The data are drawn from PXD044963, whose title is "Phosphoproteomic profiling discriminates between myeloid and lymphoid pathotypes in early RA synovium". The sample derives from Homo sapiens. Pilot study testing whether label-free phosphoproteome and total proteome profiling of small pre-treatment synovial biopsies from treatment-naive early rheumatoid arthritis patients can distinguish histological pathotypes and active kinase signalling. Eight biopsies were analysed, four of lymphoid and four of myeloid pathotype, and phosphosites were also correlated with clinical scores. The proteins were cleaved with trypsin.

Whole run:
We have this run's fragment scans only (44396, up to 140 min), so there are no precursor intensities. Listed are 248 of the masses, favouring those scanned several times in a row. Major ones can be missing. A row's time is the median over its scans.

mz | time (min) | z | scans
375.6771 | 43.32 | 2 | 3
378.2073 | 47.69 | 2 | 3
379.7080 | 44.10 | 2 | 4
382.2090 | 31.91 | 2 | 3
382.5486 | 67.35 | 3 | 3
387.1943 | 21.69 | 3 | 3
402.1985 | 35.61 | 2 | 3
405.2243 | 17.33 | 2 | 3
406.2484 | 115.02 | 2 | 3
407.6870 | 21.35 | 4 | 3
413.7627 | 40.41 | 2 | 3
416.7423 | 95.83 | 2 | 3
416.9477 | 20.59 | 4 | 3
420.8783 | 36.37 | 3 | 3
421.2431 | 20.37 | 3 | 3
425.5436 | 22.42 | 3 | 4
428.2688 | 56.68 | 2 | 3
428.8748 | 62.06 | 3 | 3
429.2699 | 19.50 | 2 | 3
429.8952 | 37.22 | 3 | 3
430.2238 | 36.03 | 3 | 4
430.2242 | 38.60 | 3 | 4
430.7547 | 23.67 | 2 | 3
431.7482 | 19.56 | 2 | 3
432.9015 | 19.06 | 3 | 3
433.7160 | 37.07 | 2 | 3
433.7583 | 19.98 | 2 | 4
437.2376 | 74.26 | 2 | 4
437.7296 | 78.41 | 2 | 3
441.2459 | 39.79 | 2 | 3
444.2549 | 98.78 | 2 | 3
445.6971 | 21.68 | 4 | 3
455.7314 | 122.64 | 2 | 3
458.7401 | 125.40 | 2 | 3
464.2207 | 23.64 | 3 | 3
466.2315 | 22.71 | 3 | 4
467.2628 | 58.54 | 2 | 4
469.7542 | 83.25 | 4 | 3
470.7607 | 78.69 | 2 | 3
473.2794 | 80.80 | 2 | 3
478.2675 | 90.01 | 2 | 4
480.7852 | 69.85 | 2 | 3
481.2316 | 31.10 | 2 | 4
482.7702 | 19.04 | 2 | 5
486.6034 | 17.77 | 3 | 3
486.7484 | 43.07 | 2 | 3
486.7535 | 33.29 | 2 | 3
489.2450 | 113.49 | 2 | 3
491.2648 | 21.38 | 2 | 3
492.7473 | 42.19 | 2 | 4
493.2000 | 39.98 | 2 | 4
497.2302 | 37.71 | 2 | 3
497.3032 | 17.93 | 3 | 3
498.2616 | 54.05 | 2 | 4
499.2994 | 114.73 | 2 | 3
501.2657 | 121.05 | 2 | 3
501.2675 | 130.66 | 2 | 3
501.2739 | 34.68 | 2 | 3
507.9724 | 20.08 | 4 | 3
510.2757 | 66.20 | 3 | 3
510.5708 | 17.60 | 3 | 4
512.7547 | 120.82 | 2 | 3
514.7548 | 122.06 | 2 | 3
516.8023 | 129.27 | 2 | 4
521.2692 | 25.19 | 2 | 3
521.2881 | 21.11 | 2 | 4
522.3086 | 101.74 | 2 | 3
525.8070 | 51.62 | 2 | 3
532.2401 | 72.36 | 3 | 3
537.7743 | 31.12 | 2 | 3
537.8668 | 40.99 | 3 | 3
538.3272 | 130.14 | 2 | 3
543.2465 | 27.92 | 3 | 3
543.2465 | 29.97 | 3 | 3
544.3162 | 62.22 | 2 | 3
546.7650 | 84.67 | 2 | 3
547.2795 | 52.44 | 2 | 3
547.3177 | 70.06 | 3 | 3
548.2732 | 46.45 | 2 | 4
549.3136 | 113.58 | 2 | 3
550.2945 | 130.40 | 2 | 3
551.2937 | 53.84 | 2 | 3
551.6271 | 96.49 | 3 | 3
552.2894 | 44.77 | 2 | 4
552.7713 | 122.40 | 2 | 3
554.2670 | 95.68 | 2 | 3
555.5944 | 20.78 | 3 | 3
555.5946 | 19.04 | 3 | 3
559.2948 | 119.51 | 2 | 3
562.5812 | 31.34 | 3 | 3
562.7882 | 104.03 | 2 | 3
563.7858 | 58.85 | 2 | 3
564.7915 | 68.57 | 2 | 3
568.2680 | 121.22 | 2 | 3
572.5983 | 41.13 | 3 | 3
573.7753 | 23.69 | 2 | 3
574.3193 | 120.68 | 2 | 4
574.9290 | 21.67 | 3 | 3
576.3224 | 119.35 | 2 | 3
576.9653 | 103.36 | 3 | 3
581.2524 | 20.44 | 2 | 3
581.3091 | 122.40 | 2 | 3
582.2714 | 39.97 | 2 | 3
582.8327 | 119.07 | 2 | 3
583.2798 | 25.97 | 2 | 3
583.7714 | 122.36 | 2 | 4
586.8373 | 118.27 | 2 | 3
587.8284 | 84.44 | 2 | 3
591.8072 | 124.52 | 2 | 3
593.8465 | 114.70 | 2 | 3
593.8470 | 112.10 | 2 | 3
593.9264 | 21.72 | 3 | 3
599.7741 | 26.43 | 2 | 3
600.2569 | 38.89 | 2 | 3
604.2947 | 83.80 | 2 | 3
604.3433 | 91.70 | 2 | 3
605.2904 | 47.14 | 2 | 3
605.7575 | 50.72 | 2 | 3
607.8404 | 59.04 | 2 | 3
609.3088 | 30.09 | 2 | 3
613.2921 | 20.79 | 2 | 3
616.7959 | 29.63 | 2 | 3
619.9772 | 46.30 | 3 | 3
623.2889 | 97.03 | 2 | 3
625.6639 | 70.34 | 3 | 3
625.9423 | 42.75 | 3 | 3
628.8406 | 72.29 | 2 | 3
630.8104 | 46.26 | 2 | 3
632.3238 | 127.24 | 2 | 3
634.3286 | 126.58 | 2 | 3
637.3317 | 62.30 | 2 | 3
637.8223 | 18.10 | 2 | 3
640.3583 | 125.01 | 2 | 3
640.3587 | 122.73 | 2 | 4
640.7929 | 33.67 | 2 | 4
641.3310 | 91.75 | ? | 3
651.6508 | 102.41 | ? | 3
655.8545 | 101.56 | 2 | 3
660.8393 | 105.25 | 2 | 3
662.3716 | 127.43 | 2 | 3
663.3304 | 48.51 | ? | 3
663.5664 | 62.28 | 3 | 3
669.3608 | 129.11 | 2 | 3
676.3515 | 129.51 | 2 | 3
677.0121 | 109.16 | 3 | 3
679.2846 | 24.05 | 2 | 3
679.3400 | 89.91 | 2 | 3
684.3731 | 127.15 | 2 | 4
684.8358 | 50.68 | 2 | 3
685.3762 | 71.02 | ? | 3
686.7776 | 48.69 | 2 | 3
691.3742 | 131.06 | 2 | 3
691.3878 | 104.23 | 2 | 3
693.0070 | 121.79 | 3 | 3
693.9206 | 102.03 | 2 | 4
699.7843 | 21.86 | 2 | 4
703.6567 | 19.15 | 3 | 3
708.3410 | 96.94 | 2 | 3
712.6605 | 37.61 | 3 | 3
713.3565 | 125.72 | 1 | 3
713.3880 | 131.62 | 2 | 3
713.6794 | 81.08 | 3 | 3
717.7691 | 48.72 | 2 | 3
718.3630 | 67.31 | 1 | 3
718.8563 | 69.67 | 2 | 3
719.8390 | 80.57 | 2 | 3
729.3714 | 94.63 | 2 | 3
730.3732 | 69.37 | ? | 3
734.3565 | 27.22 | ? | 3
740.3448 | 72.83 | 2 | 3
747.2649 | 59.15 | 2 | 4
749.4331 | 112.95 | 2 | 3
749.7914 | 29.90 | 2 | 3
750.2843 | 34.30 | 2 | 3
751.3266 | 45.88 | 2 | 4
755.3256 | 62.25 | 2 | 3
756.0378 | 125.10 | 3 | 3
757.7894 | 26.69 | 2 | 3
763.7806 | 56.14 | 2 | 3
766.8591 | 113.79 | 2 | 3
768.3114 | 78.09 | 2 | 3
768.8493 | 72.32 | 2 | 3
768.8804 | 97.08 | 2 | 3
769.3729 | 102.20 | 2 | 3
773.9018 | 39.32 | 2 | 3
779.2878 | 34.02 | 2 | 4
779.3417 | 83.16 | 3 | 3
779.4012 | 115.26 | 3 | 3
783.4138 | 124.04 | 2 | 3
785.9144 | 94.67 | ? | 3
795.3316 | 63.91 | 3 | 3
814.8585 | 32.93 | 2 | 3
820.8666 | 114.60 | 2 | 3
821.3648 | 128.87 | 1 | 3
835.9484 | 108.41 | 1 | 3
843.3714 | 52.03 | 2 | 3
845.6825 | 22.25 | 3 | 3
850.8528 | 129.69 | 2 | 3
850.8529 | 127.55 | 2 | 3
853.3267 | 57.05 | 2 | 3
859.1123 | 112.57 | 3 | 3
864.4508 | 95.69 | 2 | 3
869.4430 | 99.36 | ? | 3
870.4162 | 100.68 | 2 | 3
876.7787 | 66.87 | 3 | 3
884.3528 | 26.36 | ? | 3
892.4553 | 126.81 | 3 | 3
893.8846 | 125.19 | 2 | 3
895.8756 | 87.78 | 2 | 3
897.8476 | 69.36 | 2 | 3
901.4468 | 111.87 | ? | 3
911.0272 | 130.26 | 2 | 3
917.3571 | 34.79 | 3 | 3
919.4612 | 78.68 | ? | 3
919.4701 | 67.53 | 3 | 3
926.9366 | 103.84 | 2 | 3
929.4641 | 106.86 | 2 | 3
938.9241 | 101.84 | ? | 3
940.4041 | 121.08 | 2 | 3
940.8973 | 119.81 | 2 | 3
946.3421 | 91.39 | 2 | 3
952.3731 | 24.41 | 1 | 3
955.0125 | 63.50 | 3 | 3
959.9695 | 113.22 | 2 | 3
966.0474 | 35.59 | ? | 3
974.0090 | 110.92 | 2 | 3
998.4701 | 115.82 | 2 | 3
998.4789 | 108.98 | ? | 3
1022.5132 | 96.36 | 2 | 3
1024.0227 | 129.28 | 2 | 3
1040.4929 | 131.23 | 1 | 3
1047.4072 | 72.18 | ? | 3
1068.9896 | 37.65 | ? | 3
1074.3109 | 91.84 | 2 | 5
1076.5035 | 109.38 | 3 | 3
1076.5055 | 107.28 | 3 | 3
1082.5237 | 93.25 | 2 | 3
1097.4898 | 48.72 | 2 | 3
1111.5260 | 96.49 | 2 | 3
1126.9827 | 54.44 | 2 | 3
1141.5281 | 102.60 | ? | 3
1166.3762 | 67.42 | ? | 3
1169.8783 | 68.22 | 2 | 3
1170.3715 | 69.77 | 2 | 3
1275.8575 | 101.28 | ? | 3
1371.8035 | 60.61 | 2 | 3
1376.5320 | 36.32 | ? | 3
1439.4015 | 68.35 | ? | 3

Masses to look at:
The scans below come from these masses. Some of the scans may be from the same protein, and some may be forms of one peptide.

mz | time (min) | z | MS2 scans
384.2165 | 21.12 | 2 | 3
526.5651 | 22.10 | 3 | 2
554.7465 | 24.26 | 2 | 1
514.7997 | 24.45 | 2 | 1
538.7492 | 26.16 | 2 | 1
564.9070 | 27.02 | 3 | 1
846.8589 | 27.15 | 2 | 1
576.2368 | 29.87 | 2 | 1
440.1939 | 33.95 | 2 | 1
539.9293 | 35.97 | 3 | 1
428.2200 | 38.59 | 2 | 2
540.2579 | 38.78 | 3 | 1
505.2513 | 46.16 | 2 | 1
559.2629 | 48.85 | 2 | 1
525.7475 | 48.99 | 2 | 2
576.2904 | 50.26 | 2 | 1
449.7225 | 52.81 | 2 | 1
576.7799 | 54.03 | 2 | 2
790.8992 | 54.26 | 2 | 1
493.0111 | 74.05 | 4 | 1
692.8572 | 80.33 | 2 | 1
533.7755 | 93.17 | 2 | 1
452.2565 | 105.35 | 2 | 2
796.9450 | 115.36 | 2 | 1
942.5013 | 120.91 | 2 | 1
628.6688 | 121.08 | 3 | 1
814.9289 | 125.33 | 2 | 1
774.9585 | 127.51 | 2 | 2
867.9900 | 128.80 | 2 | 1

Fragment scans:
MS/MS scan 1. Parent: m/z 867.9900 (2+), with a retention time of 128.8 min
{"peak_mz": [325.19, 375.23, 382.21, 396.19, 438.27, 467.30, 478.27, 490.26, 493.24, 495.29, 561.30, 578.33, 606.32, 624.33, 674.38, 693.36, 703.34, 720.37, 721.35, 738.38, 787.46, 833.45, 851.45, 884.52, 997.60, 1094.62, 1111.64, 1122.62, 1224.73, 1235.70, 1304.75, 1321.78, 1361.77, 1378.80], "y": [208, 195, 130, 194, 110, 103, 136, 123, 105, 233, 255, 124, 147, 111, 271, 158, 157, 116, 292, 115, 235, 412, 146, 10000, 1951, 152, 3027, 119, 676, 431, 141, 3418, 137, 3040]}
Top candidate: EGGLGPLNIPLLADVTR, very high
Protein: Peroxiredoxin-2 (PRDX2, P32119)
Labelled peaks:
325.19  internal-PLN
375.23  y3
382.21  internal-GPLN
396.19  b5-H2O
438.27  internal-PLNI
490.26  y4
493.24  b6-H2O
561.30  y5
606.32  b7-H2O
624.33  b7
674.38  y6
720.37  b8-H2O
721.35  b8-NH3
738.38  b8
787.46  y7
833.45  b9-H2O
851.45  b9
884.52  y8
997.60  y9
1094.62  y10-NH3
1111.64  y10
1224.73  y11
1304.75  y12-NH3
1321.78  y12
1361.77  y13-NH3
1378.80  y13

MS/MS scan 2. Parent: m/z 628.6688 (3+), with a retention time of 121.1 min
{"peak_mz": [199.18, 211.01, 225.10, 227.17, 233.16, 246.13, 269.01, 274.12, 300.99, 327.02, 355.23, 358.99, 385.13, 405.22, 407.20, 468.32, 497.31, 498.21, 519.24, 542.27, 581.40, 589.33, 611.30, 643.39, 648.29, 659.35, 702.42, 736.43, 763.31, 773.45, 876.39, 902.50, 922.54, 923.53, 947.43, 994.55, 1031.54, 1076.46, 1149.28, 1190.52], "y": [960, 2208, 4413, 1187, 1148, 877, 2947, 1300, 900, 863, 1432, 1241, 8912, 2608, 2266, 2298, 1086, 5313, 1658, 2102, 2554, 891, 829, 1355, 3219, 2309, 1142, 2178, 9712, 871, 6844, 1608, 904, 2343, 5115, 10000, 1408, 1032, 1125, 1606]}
Top candidate: ILAIGLINEALDEGDAQ[Deamidated]K, high
Protein: Ras GTPase-activating-like protein IQGAP1 (IQGAP1, P46940)
Labelled peaks:
199.18  a2
227.17  b2
355.23  internal-LAIG
468.32  b5
519.24  y5
581.40  b6
648.29  y6
763.31  y7
876.39  y8
947.43  y9
1190.52  y11

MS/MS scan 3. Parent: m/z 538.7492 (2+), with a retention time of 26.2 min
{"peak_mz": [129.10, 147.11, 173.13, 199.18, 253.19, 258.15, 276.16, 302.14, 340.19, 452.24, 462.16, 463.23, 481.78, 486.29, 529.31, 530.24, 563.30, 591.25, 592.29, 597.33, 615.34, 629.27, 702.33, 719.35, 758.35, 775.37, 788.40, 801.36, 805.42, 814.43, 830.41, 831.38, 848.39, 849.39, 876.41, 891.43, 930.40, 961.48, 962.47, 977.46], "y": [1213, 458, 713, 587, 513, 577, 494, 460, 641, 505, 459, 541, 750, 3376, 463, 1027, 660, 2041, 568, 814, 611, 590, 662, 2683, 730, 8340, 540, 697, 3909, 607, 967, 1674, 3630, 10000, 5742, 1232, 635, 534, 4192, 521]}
Top candidate: DK[Carboxymethyl]C[Carbamidomethyl]EPLEK, moderate
Protein: Alpha-1-acid glycoprotein 2 (ORM2, P19652) (or a close relative), if the peptide is right
Labelled peaks:
129.10  y1-H2O
147.11  y1
258.15  y2-H2O
276.16  y2
302.14  b2
340.19  internal-EPL
462.16  b3
486.29  y4
530.24  prec-NH3++
597.33  y5-H2O
615.34  y5
758.35  y6-NH3
775.37  y6
801.36  b6
930.40  b7
961.48  y7

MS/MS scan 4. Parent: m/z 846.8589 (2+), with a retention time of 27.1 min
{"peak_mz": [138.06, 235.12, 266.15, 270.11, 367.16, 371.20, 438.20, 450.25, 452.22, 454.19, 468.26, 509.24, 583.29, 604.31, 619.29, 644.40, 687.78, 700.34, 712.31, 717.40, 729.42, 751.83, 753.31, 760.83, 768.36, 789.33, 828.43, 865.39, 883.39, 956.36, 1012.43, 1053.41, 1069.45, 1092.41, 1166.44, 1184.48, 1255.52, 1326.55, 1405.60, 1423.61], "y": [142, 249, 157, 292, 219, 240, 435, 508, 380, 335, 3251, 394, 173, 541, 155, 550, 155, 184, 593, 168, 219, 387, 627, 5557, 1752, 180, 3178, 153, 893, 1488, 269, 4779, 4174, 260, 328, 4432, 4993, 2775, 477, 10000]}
Top candidate: DGPPAADGEDGQDPHSK, very high
Protein: Thioredoxin domain-containing protein 5 (TXNDC5, Q8NBS9)
Labelled peaks:
235.12  internal-PH
266.15  internal-PPA
270.11  b3
367.16  b4
371.20  y3
438.20  b5
450.25  y4-H2O
452.22  internal-PPAAD
468.26  y4
509.24  b6
583.29  y5
712.31  y14++
751.83  y15-H2O++
760.83  y15++
768.36  y7
883.39  y8
1012.43  y9
1069.45  y10
1184.48  y11
1255.52  y12
1326.55  y13
1405.60  y14-H2O
1423.61  y14

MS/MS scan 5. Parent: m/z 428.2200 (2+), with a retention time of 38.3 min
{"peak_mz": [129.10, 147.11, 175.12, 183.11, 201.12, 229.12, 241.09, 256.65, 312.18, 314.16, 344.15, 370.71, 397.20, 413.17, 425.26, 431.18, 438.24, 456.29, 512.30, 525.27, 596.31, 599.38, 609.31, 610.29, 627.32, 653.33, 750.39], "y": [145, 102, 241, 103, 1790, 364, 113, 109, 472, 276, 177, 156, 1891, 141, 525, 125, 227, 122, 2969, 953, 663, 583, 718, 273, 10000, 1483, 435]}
Top candidate: DLDSLHR, very high
Protein: Thioredoxin domain-containing protein 5 (TXNDC5, Q8NBS9)
Labelled peaks:
175.12  y1
201.12  a2
229.12  b2
256.65  y4++
312.18  y2
314.16  y5++
344.15  b3
370.71  y6++
413.17  b4-H2O
425.26  y3
431.18  b4
512.30  y4
609.31  y5-H2O
627.32  y5

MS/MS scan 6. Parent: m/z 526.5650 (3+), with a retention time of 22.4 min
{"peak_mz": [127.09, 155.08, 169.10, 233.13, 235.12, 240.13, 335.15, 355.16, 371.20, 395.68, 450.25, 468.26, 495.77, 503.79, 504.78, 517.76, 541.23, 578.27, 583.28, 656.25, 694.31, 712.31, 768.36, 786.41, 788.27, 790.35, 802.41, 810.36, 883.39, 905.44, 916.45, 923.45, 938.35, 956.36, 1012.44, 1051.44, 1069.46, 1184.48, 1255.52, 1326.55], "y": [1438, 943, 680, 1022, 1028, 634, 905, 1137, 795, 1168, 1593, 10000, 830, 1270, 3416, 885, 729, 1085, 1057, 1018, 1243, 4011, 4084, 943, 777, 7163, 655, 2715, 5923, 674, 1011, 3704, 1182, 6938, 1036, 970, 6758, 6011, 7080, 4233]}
Against scan 4, this peptide measures about 115.03 Da lighter. Shared peaks include that scan's y7, y8, y9, y10, y11, y12, y13 and y14++. Shifted by that mass: scan 4's b3 to 155.08 (b2 here).
Top candidate: GPPAADGEDGQDPHSK, very high
Protein: Thioredoxin domain-containing protein 5 (TXNDC5, Q8NBS9)
Labelled peaks:
127.09  a2
155.08  b2
169.10  internal-PA
235.12  internal-PH
240.13  internal-PAA
355.16  internal-PAAD
371.20  y3
450.25  y4-H2O
468.26  y4
541.23  internal-PAADGE
583.28  y5
694.31  y6-NH3
712.31  y14++
768.36  y7
883.39  y8
1012.44  y9
1051.44  y10-H2O
1069.46  y10
1184.48  y11
1255.52  y12
1326.55  y13

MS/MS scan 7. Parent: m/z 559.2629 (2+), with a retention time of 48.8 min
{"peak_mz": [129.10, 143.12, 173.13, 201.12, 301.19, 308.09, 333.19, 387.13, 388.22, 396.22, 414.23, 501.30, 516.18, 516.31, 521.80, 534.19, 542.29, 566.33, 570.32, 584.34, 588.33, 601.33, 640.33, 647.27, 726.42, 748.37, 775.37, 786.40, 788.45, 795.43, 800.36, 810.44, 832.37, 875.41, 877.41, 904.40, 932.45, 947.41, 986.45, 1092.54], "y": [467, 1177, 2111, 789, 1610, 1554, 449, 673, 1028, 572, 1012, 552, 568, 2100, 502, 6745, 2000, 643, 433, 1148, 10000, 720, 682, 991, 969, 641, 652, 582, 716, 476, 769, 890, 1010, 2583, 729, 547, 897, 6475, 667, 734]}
Top candidate: AVGDKLPEC[Carbamidomethyl]E, very high
Protein: Haptoglobin (HP, P00738) (or a close relative)
Labelled peaks:
143.12  a2
308.09  y2
387.13  internal-PEC[Carbamidomethyl]
414.23  internal-GDKL
516.18  y4-H2O
534.19  y4
566.33  b6-H2O
584.34  b6
647.27  y5
775.37  y6
810.44  b8
947.41  y8

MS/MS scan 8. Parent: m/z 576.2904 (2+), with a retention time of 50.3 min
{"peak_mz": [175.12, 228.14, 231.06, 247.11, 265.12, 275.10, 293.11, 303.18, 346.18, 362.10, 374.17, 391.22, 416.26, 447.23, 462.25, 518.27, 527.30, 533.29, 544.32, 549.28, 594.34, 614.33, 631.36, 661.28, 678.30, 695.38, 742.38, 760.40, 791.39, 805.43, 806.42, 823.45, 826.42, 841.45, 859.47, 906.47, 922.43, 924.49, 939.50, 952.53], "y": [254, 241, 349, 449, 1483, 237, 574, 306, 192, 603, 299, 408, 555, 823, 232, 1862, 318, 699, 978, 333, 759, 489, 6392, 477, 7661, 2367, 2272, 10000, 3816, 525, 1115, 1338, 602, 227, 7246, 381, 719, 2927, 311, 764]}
Top candidate: EYVESQLQR, very high
Protein: Thioredoxin domain-containing protein 5 (TXNDC5, Q8NBS9)
Labelled peaks:
175.12  y1
265.12  a2
275.10  b2-H2O
293.11  b2
303.18  y2
374.17  b3-H2O
416.26  y3
527.30  y4-NH3
544.32  y4
614.33  y5-NH3
631.36  y5
742.38  y6-H2O
760.40  y6
841.45  y7-H2O
859.47  y7

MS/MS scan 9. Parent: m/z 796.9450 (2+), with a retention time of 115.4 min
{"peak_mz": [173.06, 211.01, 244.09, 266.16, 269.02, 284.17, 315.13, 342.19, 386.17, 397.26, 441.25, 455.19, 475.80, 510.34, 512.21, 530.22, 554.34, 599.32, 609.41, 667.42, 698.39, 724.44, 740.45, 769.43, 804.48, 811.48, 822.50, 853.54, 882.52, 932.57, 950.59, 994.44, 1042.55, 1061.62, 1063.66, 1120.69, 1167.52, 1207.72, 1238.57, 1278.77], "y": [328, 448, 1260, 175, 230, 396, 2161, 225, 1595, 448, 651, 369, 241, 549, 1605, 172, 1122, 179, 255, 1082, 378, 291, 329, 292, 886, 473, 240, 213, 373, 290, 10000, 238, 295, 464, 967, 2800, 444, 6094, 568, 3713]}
Top candidate: [Carbamyl]-EAAASGLPLMVIIHK, high
Protein: Thioredoxin domain-containing protein 12 (TXNDC12, O95881)
Labelled peaks:
173.06  b1
244.09  b2
266.16  y2-H2O
284.17  y2
315.13  b3
342.19  internal-PLM
386.17  b4
397.26  y3
441.25  internal-PLMV
455.19  b5-H2O
475.80  y8++
510.34  y4
512.21  b6-H2O
530.22  b6
554.34  internal-PLMVI
609.41  y5
667.42  internal-PLMVII
740.45  y6
853.54  y7
950.59  y8
1063.66  y9
1120.69  y10
1207.72  y11
1278.77  y12

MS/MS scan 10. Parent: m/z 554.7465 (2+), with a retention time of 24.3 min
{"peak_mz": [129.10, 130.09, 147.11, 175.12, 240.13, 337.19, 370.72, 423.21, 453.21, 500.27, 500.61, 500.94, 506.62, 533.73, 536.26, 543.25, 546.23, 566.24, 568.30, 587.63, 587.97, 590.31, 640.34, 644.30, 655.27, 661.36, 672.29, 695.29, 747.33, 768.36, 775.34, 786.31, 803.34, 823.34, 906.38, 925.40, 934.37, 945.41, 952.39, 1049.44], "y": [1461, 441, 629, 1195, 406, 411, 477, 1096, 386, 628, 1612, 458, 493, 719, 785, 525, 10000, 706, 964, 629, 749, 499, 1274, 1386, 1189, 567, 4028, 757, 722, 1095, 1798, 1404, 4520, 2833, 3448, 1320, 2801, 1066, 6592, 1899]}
Top candidate: RQ[Deamidated]QEEMMR, high
Protein: Non-POU domain-containing octamer-binding protein (NONO, Q15233)
Labelled peaks:
175.12  y1
543.25  b4
546.23  prec-NH3++
566.24  y4
655.27  b5-NH3
672.29  b5
695.29  y5
775.34  a6
786.31  b6-NH3
803.34  b6
823.34  y6
906.38  a7
934.37  b7
952.39  y7

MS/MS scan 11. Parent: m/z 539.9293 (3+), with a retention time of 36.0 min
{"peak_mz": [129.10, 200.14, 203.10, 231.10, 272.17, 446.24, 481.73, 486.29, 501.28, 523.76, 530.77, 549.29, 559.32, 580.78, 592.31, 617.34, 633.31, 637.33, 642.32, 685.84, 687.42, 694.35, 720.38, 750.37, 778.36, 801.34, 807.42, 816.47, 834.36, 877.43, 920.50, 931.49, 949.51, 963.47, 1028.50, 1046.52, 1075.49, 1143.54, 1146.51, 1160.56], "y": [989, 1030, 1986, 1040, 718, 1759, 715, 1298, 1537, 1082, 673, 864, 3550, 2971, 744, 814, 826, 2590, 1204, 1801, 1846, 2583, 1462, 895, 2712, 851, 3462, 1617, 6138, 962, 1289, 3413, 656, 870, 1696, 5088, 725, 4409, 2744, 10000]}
Top candidate: TENLNDDEKLNNAK, very high
Protein: Plastin-2 (LCP1, P13796)
Labelled peaks:
129.10  y1-H2O
200.14  y2-H2O
203.10  a2
231.10  b2
446.24  y4
523.76  y9++
559.32  y5
580.78  y10++
637.33  y11++
685.84  y12-NH3++
687.42  y6
694.35  y12++
750.37  y13-NH3++
816.47  y7
931.49  y8
1028.50  y9-H2O
1046.52  y9
1143.54  y10-NH3
1160.56  y10

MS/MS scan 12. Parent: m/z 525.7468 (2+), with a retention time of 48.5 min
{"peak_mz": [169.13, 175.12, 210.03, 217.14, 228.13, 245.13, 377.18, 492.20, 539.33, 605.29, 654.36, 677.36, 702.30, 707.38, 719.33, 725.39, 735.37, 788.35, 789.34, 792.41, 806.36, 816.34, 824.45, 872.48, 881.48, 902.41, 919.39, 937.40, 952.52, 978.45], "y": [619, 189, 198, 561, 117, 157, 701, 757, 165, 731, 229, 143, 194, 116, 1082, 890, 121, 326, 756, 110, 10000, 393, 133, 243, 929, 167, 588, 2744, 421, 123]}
Top candidate: LMSNLDSN[Deamidated]R, very high
Protein: Protein S100-A4 (S100A4, P26447)
Labelled peaks:
175.12  y1
217.14  a2
228.13  internal-NL
245.13  b2
377.18  y3
492.20  y4
605.29  y5
702.30  y6-NH3
719.33  y6
788.35  y7-H2O
789.34  y7-NH3
806.36  y7
919.39  y8-H2O
937.40  y8

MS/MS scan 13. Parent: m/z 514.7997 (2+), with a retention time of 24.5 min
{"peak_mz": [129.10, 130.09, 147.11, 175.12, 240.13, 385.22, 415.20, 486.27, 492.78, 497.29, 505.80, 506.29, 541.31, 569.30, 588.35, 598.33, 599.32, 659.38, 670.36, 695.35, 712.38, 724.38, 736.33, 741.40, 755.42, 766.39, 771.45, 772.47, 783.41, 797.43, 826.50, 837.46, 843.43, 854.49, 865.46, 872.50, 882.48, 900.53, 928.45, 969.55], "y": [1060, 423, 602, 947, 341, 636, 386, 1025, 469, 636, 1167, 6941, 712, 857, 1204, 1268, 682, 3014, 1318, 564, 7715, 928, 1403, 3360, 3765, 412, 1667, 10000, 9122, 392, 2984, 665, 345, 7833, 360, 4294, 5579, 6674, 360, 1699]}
Top candidate: RTAQAAAALR, very high
Protein: Galactokinase (GALK1, P51570)
Labelled peaks:
175.12  y1
505.80  prec-H2O++
506.29  prec-NH3++
670.36  b7
724.38  b8-NH3
741.40  b8
771.45  y8
826.50  a9
837.46  b9-NH3
854.49  b9
872.50  y9

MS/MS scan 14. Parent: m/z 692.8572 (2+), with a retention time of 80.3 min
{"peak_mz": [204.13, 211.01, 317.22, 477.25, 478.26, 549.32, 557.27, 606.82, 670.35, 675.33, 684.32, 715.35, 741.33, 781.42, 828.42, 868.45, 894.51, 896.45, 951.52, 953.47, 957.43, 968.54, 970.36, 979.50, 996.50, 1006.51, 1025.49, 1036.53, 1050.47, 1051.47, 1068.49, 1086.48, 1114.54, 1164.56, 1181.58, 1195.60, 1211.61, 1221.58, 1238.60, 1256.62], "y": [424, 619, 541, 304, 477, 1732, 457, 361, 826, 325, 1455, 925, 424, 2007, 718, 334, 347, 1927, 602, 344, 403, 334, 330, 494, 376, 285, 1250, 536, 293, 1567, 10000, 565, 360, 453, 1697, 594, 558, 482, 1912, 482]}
Top candidate: [Carbamyl]-EDLRLPEGDLGK, moderate
Protein: Eukaryotic translation initiation factor 5A-1 (EIF5A, P63241) (or a close relative), if the peptide is right
Labelled peaks:
204.13  y2
317.22  y3
549.32  y10++
557.27  b4
670.35  b5
868.45  a7
896.45  b7
953.47  b8
1051.47  b9-NH3
1068.49  b9
1164.56  b10-NH3
1181.58  b10
1221.58  b11-NH3
1238.60  b11

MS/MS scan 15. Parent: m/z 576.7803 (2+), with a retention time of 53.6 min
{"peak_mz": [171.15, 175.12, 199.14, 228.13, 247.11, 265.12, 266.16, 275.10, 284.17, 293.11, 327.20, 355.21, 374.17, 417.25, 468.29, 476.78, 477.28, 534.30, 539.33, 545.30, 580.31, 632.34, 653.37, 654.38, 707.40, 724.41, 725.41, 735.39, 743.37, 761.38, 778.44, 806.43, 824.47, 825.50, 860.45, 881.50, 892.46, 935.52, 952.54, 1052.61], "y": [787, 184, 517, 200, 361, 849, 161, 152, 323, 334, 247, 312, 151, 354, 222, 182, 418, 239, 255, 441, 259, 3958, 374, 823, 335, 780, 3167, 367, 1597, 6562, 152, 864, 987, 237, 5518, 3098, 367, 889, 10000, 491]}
Compared with scan 8, the neutral mass is about 0.98 Da heavier. Recurring here: that scan's b2 and y1. Moved by the same mass: that scan's y3 to 417.25, y4 to 545.30, y5 to 632.34, y6 to 761.38, y7 to 860.45.
Top candidate: EYVESQLQ[Deamidated]R, high
Protein: Thioredoxin domain-containing protein 5 (TXNDC5, Q8NBS9)
Labelled peaks:
175.12  y1
265.12  a2
275.10  b2-H2O
293.11  b2
374.17  b3-H2O
417.25  y3
545.30  y4
632.34  y5
743.37  y6-H2O
761.38  y6
860.45  y7

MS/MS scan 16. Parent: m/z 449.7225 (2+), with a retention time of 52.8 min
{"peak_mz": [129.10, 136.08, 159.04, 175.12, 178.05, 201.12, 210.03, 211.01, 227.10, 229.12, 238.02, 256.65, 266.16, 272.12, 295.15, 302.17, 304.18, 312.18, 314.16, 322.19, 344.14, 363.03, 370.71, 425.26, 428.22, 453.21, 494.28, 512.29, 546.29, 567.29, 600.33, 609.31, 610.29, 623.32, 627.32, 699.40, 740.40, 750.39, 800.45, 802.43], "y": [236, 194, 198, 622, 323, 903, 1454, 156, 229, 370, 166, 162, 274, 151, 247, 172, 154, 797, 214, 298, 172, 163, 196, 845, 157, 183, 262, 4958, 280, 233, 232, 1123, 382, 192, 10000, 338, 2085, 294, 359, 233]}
Compared with scan 5, this peptide measures about 43.00 Da heavier. The peaks in common include that scan's y1, y2, y3, y4, y4++, y5, y5++ and y6++. Shifted by that mass: scan 5's b2 to 272.12.
Top candidate: [Carbamyl]-DLDSLHR, high
Protein: Thioredoxin domain-containing protein 5 (TXNDC5, Q8NBS9)
Labelled peaks:
159.04  b1
175.12  y1
201.12  internal-SL
229.12  internal-LD
256.65  y4++
272.12  b2
295.15  y2-NH3
312.18  y2
314.16  y5++
370.71  y6++
425.26  y3
453.21  internal-DSLH
512.29  y4
609.31  y5-H2O
610.29  y5-NH3
627.32  y5
740.40  y6

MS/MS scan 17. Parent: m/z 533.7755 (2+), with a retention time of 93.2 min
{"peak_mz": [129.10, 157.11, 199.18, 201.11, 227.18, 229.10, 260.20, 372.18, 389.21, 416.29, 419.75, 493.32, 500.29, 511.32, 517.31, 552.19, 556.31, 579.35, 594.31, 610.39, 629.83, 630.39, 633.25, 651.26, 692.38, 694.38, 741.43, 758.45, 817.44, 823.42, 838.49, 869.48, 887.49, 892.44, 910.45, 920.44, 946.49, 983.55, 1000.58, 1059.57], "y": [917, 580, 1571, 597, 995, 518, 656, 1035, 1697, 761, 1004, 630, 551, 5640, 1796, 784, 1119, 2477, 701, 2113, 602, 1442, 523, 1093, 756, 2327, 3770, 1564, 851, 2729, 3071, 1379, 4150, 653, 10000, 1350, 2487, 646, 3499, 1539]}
Top candidate: [Carbamyl]-LSEDYGVLK, high
Protein: Peroxiredoxin-2 (PRDX2, P32119)
Labelled peaks:
129.10  a1
260.20  y2
416.29  y4
579.35  y5
633.25  b5-H2O
651.26  b5
694.38  y6
823.42  y7
892.44  y8-H2O
910.45  y8
920.44  b8

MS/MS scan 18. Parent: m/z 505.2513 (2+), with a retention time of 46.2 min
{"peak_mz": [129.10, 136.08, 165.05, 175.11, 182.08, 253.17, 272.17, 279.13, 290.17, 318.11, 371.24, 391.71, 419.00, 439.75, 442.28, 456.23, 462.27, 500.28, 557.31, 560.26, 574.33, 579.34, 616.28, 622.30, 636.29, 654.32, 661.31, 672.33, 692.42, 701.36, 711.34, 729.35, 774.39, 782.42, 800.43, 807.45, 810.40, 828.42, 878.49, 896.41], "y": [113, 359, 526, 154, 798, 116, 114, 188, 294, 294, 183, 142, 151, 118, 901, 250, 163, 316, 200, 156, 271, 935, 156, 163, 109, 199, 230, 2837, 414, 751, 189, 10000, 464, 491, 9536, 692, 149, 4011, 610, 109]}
Top candidate: LRTEGDGVY, very high
Protein: Haptoglobin (HP, P00738) (or a close relative)
Labelled peaks:
136.08  imm Y
182.08  y1
253.17  b2-NH3
371.24  b3
500.28  b4
557.31  b5
654.32  b6-H2O
672.33  b6
701.36  a7
711.34  b7-H2O
729.35  b7
800.43  a8
810.40  b8-H2O
828.42  b8
896.41  y8

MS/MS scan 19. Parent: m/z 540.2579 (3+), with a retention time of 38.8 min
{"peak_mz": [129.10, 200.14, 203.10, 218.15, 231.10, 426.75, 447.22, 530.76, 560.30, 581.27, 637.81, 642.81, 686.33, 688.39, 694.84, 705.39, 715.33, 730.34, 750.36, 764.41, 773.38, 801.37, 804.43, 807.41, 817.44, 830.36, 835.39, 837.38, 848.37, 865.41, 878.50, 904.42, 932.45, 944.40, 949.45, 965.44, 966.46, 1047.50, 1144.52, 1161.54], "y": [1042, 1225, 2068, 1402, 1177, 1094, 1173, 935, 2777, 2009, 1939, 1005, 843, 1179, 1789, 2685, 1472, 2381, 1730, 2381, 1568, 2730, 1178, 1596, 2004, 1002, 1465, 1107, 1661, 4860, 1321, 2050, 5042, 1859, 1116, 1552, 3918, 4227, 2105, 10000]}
Against scan 11, this peptide measures about 0.99 Da heavier. The peaks in common include that scan's b2. Shifted by that mass: scan 11's y4 to 447.22, y5 to 560.30, y6 to 688.39, y7 to 817.44, y9 to 1047.50.
Top candidate: TENLNDDEKLNN[Deamidated]AK, moderate; alternatively TENLNDDEKLN[Deamidated]NAK, very low
Positional isomers that this scan does not fully resolve.
Protein: Plastin-2 (LCP1, P13796)
Labelled peaks, assuming the first:
129.10  y1-H2O
200.14  y2-H2O
203.10  a2
218.15  y2
231.10  b2
447.22  y4
560.30  y5
581.27  y10++
637.81  y11++
686.33  y12-NH3++
688.39  y6
694.84  y12++
817.44  y7
1047.50  y9
1144.52  y10-NH3
1161.54  y10

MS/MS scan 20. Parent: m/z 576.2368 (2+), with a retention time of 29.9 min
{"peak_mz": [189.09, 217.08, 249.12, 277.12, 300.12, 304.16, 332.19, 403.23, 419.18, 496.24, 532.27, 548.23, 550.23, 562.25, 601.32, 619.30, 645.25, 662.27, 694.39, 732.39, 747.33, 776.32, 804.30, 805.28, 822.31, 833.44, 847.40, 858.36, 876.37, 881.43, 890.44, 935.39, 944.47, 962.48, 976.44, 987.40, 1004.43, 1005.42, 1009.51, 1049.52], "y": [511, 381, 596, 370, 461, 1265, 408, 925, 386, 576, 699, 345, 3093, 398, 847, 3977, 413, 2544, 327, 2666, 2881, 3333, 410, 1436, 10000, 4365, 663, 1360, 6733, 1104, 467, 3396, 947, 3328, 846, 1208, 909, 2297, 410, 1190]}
Top candidate: DTIC[Carbamidomethyl]NQ[Deamidated]DER, very high
Protein: Coronin-1C (CORO1C, Q9ULV4)
Labelled peaks:
189.09  a2
217.08  b2
304.16  y2
548.23  y4
645.25  y5-NH3
662.27  y5
804.30  y6-H2O
805.28  y6-NH3
822.31  y6
935.39  y7

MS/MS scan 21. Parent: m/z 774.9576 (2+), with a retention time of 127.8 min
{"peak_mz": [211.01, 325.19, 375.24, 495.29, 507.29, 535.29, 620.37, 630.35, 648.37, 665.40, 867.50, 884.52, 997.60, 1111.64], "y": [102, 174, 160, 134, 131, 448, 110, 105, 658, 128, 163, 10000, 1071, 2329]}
Against scan 1, this peptide measures about 186.06 Da lighter. The peaks in common include scan 1's y3, y8, y9 and y10. Moved by the same mass: scan 1's b9 to 665.40 (b7 here).
Top candidate: GLGPLNIPLLADVTR, high
Protein: Peroxiredoxin-2 (PRDX2, P32119)
Labelled peaks:
325.19  b4
375.24  y3
535.29  b6-NH3
648.37  b7-NH3
665.40  b7
884.52  y8
997.60  y9
1111.64  y10

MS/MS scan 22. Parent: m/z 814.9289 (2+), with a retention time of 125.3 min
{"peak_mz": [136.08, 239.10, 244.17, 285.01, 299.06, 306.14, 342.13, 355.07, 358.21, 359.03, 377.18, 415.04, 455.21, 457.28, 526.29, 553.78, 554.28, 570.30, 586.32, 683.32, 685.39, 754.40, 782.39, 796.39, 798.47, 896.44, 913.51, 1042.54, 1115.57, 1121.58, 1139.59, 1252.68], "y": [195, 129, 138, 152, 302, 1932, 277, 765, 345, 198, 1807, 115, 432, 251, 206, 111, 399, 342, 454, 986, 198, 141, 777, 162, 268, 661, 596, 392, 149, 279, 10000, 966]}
Top candidate: [Carbamyl]-VYALPEDLVEVNPK, high
Protein: Plastin-2 (LCP1, P13796)
Labelled peaks:
136.08  imm Y
244.17  y2
306.14  b2
342.13  internal-PED
358.21  y3
377.18  b3
455.21  internal-LPED
457.28  y4
554.28  internal-PEDLV
570.30  y10++
586.32  y5
683.32  internal-PEDLVE
685.39  y6
798.47  y7
913.51  y8
1042.54  y9
1121.58  y10-H2O
1139.59  y10
1252.68  y11

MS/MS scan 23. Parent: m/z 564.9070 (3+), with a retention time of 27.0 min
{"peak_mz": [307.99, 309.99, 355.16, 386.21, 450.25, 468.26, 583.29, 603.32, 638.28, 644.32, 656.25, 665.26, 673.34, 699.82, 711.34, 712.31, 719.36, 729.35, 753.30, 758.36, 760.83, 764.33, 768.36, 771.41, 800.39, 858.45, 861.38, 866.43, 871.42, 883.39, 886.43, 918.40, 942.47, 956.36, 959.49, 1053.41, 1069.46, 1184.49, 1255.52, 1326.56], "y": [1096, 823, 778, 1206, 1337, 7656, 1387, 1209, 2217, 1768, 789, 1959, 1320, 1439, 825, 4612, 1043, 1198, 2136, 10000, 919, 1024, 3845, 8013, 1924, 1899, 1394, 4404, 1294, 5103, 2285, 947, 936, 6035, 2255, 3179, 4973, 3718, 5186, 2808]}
The same neutral mass as scan 4, at another charge and at about the same time. Recurring here: scan 4's y7, y8, y10, y11, y12, y13, y14++ and y15++.
Top candidate: DGPPAADGEDGQDPHSK, very high
Protein: Thioredoxin domain-containing protein 5 (TXNDC5, Q8NBS9)
Labelled peaks:
355.16  internal-PAAD
450.25  y4-H2O
468.26  y4
583.29  y5
711.34  y6
712.31  y14++
760.83  y15++
768.36  y7
883.39  y8
1069.46  y10
1184.49  y11
1255.52  y12
1326.56  y13

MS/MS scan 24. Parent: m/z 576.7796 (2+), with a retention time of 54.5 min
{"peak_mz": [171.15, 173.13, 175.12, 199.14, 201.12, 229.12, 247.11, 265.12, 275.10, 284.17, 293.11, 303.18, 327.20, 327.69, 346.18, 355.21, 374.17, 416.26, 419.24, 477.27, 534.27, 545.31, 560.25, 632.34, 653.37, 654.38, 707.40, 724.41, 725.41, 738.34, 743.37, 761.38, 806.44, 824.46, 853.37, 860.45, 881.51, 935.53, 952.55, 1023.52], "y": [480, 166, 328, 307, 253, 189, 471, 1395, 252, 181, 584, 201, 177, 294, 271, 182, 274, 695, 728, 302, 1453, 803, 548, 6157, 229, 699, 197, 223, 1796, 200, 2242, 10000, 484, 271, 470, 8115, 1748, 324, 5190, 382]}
Same precursor as scan 15. A modification may sit on another residue here, which would move the fragments between the two sites. Recurring here: scan 15's b2, y1, y4, y5, y6 and y7.
Top candidate: EYVESQ[Deamidated]LQR, very high
Protein: Thioredoxin domain-containing protein 5 (TXNDC5, Q8NBS9)
Labelled peaks:
175.12  y1
201.12  internal-VE-CO
229.12  internal-VE
265.12  a2
275.10  b2-H2O
293.11  b2
303.18  y2
374.17  b3-H2O
416.26  y3
545.31  y4
632.34  y5
743.37  y6-H2O
761.38  y6
860.45  y7
1023.52  y8

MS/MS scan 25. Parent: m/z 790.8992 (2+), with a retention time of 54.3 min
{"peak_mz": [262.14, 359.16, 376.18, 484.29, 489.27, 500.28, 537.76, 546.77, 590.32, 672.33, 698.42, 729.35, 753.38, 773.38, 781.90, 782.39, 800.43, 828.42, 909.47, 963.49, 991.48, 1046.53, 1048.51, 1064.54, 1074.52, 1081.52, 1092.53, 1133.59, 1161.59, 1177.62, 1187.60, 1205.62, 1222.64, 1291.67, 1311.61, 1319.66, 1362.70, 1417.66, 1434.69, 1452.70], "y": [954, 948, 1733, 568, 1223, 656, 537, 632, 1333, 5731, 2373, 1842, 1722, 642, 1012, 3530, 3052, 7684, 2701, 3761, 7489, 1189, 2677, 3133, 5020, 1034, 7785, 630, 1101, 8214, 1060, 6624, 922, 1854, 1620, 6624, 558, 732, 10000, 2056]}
Relative to scan 18, this peptide measures about 571.30 Da heavier. Recurring here: that scan's b4, b6, b7 and b8. Moved by the same mass: scan 18's y1 to 753.38 (y6 here).
Top candidate: LRTEGDGVYTLNDK, very high
Protein: Haptoglobin (HP, P00738) (or a close relative)
Labelled peaks:
262.14  y2
359.16  y3-NH3
376.18  y3
489.27  y4
500.28  b4
537.76  b10-H2O++
546.77  b10++
590.32  y5
672.33  b6
729.35  b7
753.38  y6
781.90  prec-H2O++
782.39  prec-NH3++
800.43  a8
828.42  b8
909.47  y8
963.49  a9
991.48  b9
1064.54  a10
1074.52  b10-H2O
1081.52  y10
1092.53  b10
1177.62  a11
1187.60  b11-H2O
1205.62  b11
1291.67  a12
1311.61  y12
1319.66  b12
1417.66  b13-NH3
1434.69  b13

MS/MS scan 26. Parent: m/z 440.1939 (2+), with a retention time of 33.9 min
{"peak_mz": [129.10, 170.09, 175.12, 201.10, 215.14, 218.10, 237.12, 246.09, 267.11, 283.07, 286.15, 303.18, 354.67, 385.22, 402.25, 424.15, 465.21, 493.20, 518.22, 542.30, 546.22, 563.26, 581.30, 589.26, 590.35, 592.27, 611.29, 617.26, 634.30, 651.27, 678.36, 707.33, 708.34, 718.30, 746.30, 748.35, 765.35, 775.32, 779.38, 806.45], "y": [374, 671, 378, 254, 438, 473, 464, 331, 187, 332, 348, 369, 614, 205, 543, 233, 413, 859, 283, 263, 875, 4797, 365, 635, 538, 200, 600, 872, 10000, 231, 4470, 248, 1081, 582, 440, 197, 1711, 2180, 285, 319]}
Top candidate: NMAC[Carbamidomethyl]VQ[Deamidated]R, low
Protein: Transgelin-2 (TAGLN2, P37802), if the peptide is right
Labelled peaks:
175.12  y1
218.10  a2
246.09  b2
286.15  y2-H2O
385.22  y3-H2O
563.26  y4
634.30  y5
765.35  y6

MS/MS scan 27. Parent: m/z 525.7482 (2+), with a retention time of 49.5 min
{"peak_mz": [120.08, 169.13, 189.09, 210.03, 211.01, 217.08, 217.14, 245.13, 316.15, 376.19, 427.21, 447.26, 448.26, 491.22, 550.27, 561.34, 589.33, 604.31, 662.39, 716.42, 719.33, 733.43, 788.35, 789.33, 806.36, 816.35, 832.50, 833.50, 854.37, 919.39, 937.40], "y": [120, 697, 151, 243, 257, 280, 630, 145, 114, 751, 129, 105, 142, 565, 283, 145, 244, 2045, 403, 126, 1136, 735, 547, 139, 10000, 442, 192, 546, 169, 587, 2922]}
Same precursor as scan 12. A modification may sit on another residue here, which would move the fragments between the two sites. Shared peaks include that scan's b2, y6, y7 and y8.
Top candidate: LMSN[Deamidated]LDSNR, very high
Protein: Protein S100-A4 (S100A4, P26447)
Labelled peaks:
217.14  a2
245.13  b2
316.15  internal-SN[Deamidated]L
376.19  y3
491.22  y4
604.31  y5
719.33  y6
788.35  y7-H2O
806.36  y7
919.39  y8-H2O
937.40  y8

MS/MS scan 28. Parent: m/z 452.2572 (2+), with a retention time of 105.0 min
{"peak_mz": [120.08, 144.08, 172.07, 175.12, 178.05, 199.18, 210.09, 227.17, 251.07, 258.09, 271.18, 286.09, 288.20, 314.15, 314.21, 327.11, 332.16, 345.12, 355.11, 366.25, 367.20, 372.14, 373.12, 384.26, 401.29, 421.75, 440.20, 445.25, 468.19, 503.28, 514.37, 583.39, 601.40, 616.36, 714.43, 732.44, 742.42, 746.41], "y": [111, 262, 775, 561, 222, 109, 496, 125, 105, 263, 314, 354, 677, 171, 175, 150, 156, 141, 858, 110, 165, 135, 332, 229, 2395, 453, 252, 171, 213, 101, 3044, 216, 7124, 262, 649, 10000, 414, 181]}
Top candidate: [Carbamyl]-QMSLLLR, high
Protein: ATP synthase F(1) complex subunit alpha, mitochondrial (ATP5F1A, P25705)
Labelled peaks:
144.08  a1
172.07  b1
175.12  y1
199.18  internal-LL-CO
227.17  internal-LL
271.18  y2-NH3
286.09  b2-NH3
288.20  y2
314.15  internal-MSL-H2O
314.21  internal-SLL
332.16  internal-MSL
372.14  b3-H2O
373.12  b3-NH3
384.26  y3-NH3
401.29  y3
445.25  internal-MSLL
514.37  y4
583.39  y5-H2O
601.40  y5
714.43  y6-H2O
732.44  y6

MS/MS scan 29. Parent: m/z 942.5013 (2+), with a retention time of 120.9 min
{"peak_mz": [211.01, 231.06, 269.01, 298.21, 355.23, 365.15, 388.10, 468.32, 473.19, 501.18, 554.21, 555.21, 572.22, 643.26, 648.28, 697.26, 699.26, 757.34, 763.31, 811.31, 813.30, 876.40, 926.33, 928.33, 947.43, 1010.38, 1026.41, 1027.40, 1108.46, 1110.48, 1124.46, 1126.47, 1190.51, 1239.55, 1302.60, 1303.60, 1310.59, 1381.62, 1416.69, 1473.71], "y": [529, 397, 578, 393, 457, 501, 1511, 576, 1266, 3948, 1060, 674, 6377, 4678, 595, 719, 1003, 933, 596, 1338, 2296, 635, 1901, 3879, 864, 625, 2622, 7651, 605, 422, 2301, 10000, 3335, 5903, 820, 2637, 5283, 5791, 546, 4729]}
Same neutral mass as scan 2, in a different charge state and at about the same time. Shared peaks include scan 2's b5, y6, y7, y8 and y9.
Top candidate: ILAIGLINEALDEGDAQ[Deamidated]K, high
Protein: Ras GTPase-activating-like protein IQGAP1 (IQGAP1, P46940)
Labelled peaks:
298.21  b3
468.32  b5
648.28  y6
763.31  y7
876.40  y8
947.43  y9
1303.60  y12
1416.69  y13
1473.71  y14

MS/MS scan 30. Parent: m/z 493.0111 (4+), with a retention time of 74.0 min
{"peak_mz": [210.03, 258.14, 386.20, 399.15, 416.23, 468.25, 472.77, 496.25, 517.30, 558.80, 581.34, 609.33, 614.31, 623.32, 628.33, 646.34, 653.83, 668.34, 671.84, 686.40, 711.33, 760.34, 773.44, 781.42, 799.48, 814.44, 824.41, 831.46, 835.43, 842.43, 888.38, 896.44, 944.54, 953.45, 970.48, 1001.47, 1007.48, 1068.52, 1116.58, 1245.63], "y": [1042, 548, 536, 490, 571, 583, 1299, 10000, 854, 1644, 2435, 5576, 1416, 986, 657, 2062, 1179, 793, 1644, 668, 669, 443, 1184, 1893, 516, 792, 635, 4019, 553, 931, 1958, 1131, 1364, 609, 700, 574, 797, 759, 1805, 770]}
Top candidate: EDLRLPEGDLGKEIEQK, high
Protein: Eukaryotic translation initiation factor 5A-1 (EIF5A, P63241) (or a close relative)
Labelled peaks:
258.14  y2-NH3
386.20  y3-H2O
399.15  internal-PEGD
416.23  y7++
472.77  y8++
496.25  b4-H2O
517.30  y4
558.80  y10++
609.33  b5-H2O
614.31  y11-H2O++
623.32  y11++
628.33  y5-H2O
646.34  y5
653.83  b12-NH3++
671.84  y12++
814.44  y7-NH3
831.46  y7
835.43  b7-H2O
944.54  y8
1007.48  b9-H2O
1116.58  y10
1245.63  y11

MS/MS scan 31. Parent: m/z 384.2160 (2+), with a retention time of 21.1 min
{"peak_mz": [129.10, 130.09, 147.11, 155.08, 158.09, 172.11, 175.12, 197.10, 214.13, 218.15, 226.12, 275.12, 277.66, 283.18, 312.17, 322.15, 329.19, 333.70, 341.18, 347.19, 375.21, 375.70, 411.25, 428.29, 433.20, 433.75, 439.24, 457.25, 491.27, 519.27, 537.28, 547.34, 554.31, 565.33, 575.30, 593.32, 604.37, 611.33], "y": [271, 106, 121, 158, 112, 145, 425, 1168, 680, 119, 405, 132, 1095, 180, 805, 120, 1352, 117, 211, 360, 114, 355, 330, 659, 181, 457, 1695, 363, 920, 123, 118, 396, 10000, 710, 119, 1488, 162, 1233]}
Top candidate: GRPQPGR, high
Protein: Transgelin-2 (TAGLN2, P37802)
Labelled peaks:
155.08  internal-PG
158.09  y1-NH3
175.12  y1
197.10  b2-NH3
214.13  b2
226.12  internal-PQ
277.66  y5++
312.17  y3-NH3
329.19  y3
347.19  y6-NH3++
375.21  prec-H2O++
375.70  prec-NH3++
411.25  a4
439.24  b4
457.25  y4
519.27  b5-NH3
537.28  y5-NH3
554.31  y5
575.30  b6-H2O
593.32  b6

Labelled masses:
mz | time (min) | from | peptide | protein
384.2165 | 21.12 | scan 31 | GRPQPGR | TAGLN2
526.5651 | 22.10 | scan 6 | GPPAADGEDGQDPHSK | TXNDC5
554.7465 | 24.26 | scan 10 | RQ[Deamidated]QEEMMR | NONO
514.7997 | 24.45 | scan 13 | RTAQAAAALR | GALK1
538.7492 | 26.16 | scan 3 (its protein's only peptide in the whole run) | DK[Carboxymethyl]C[Carbamidomethyl]EPLEK (uncertain) | ORM2 (or a close relative), if the peptide is right (rests on one peptide)
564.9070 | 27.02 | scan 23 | DGPPAADGEDGQDPHSK | TXNDC5
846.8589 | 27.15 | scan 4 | DGPPAADGEDGQDPHSK | TXNDC5
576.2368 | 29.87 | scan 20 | DTIC[Carbamidomethyl]NQ[Deamidated]DER | CORO1C
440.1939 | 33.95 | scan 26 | NMAC[Carbamidomethyl]VQ[Deamidated]R (uncertain) | TAGLN2, if the peptide is right
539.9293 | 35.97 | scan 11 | TENLNDDEKLNNAK | LCP1
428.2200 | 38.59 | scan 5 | DLDSLHR | TXNDC5
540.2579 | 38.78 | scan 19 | TENLNDDEKLNN[Deamidated]AK (site uncertain) | LCP1
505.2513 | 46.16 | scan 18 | LRTEGDGVY | HP (or a close relative)
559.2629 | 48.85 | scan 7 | AVGDKLPEC[Carbamidomethyl]E | HP (or a close relative)
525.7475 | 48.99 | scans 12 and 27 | LMSN[Deamidated]LDSNR | S100A4
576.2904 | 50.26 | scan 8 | EYVESQLQR | TXNDC5
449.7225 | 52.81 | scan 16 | [Carbamyl]-DLDSLHR | TXNDC5
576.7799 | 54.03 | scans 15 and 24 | EYVESQ[Deamidated]LQR | TXNDC5
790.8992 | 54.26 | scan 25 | LRTEGDGVYTLNDK | HP (or a close relative)
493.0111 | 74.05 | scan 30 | EDLRLPEGDLGKEIEQK | EIF5A (or a close relative)
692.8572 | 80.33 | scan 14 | [Carbamyl]-EDLRLPEGDLGK (uncertain) | EIF5A (or a close relative), if the peptide is right
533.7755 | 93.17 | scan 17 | [Carbamyl]-LSEDYGVLK | PRDX2
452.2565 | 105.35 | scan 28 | [Carbamyl]-QMSLLLR | ATP5F1A
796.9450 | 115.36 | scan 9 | [Carbamyl]-EAAASGLPLMVIIHK | TXNDC12
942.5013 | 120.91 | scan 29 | ILAIGLINEALDEGDAQ[Deamidated]K | IQGAP1
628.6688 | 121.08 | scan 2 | ILAIGLINEALDEGDAQ[Deamidated]K | IQGAP1
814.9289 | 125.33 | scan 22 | [Carbamyl]-VYALPEDLVEVNPK | LCP1
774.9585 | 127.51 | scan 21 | GLGPLNIPLLADVTR | PRDX2
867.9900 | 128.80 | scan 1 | EGGLGPLNIPLLADVTR | PRDX2

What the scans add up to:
- Scans 1, 17 and 21: 3 peptides of Peroxiredoxin-2 (PRDX2, P32119). These scans cover residues 93-109 and 111-119 of its 198 residues.
- Scans 4, 5, 6, 8, 15, 16, 23 and 24: 4 peptides of Thioredoxin domain-containing protein 5 (TXNDC5, Q8NBS9). These scans cover residues 47-63, 288-296 and 416-422 of its 432 residues.
- Scans 7, 18 and 25: 3 peptides of Haptoglobin (HP, P00738). These scans cover residues 58-71 and 78-87 of its 406 residues. Each could also come from a close relative.
- Scans 11, 19 and 22: 2 peptides of Plastin-2 (LCP1, P13796). These scans cover residues 571-584 and 597-610 of its 627 residues.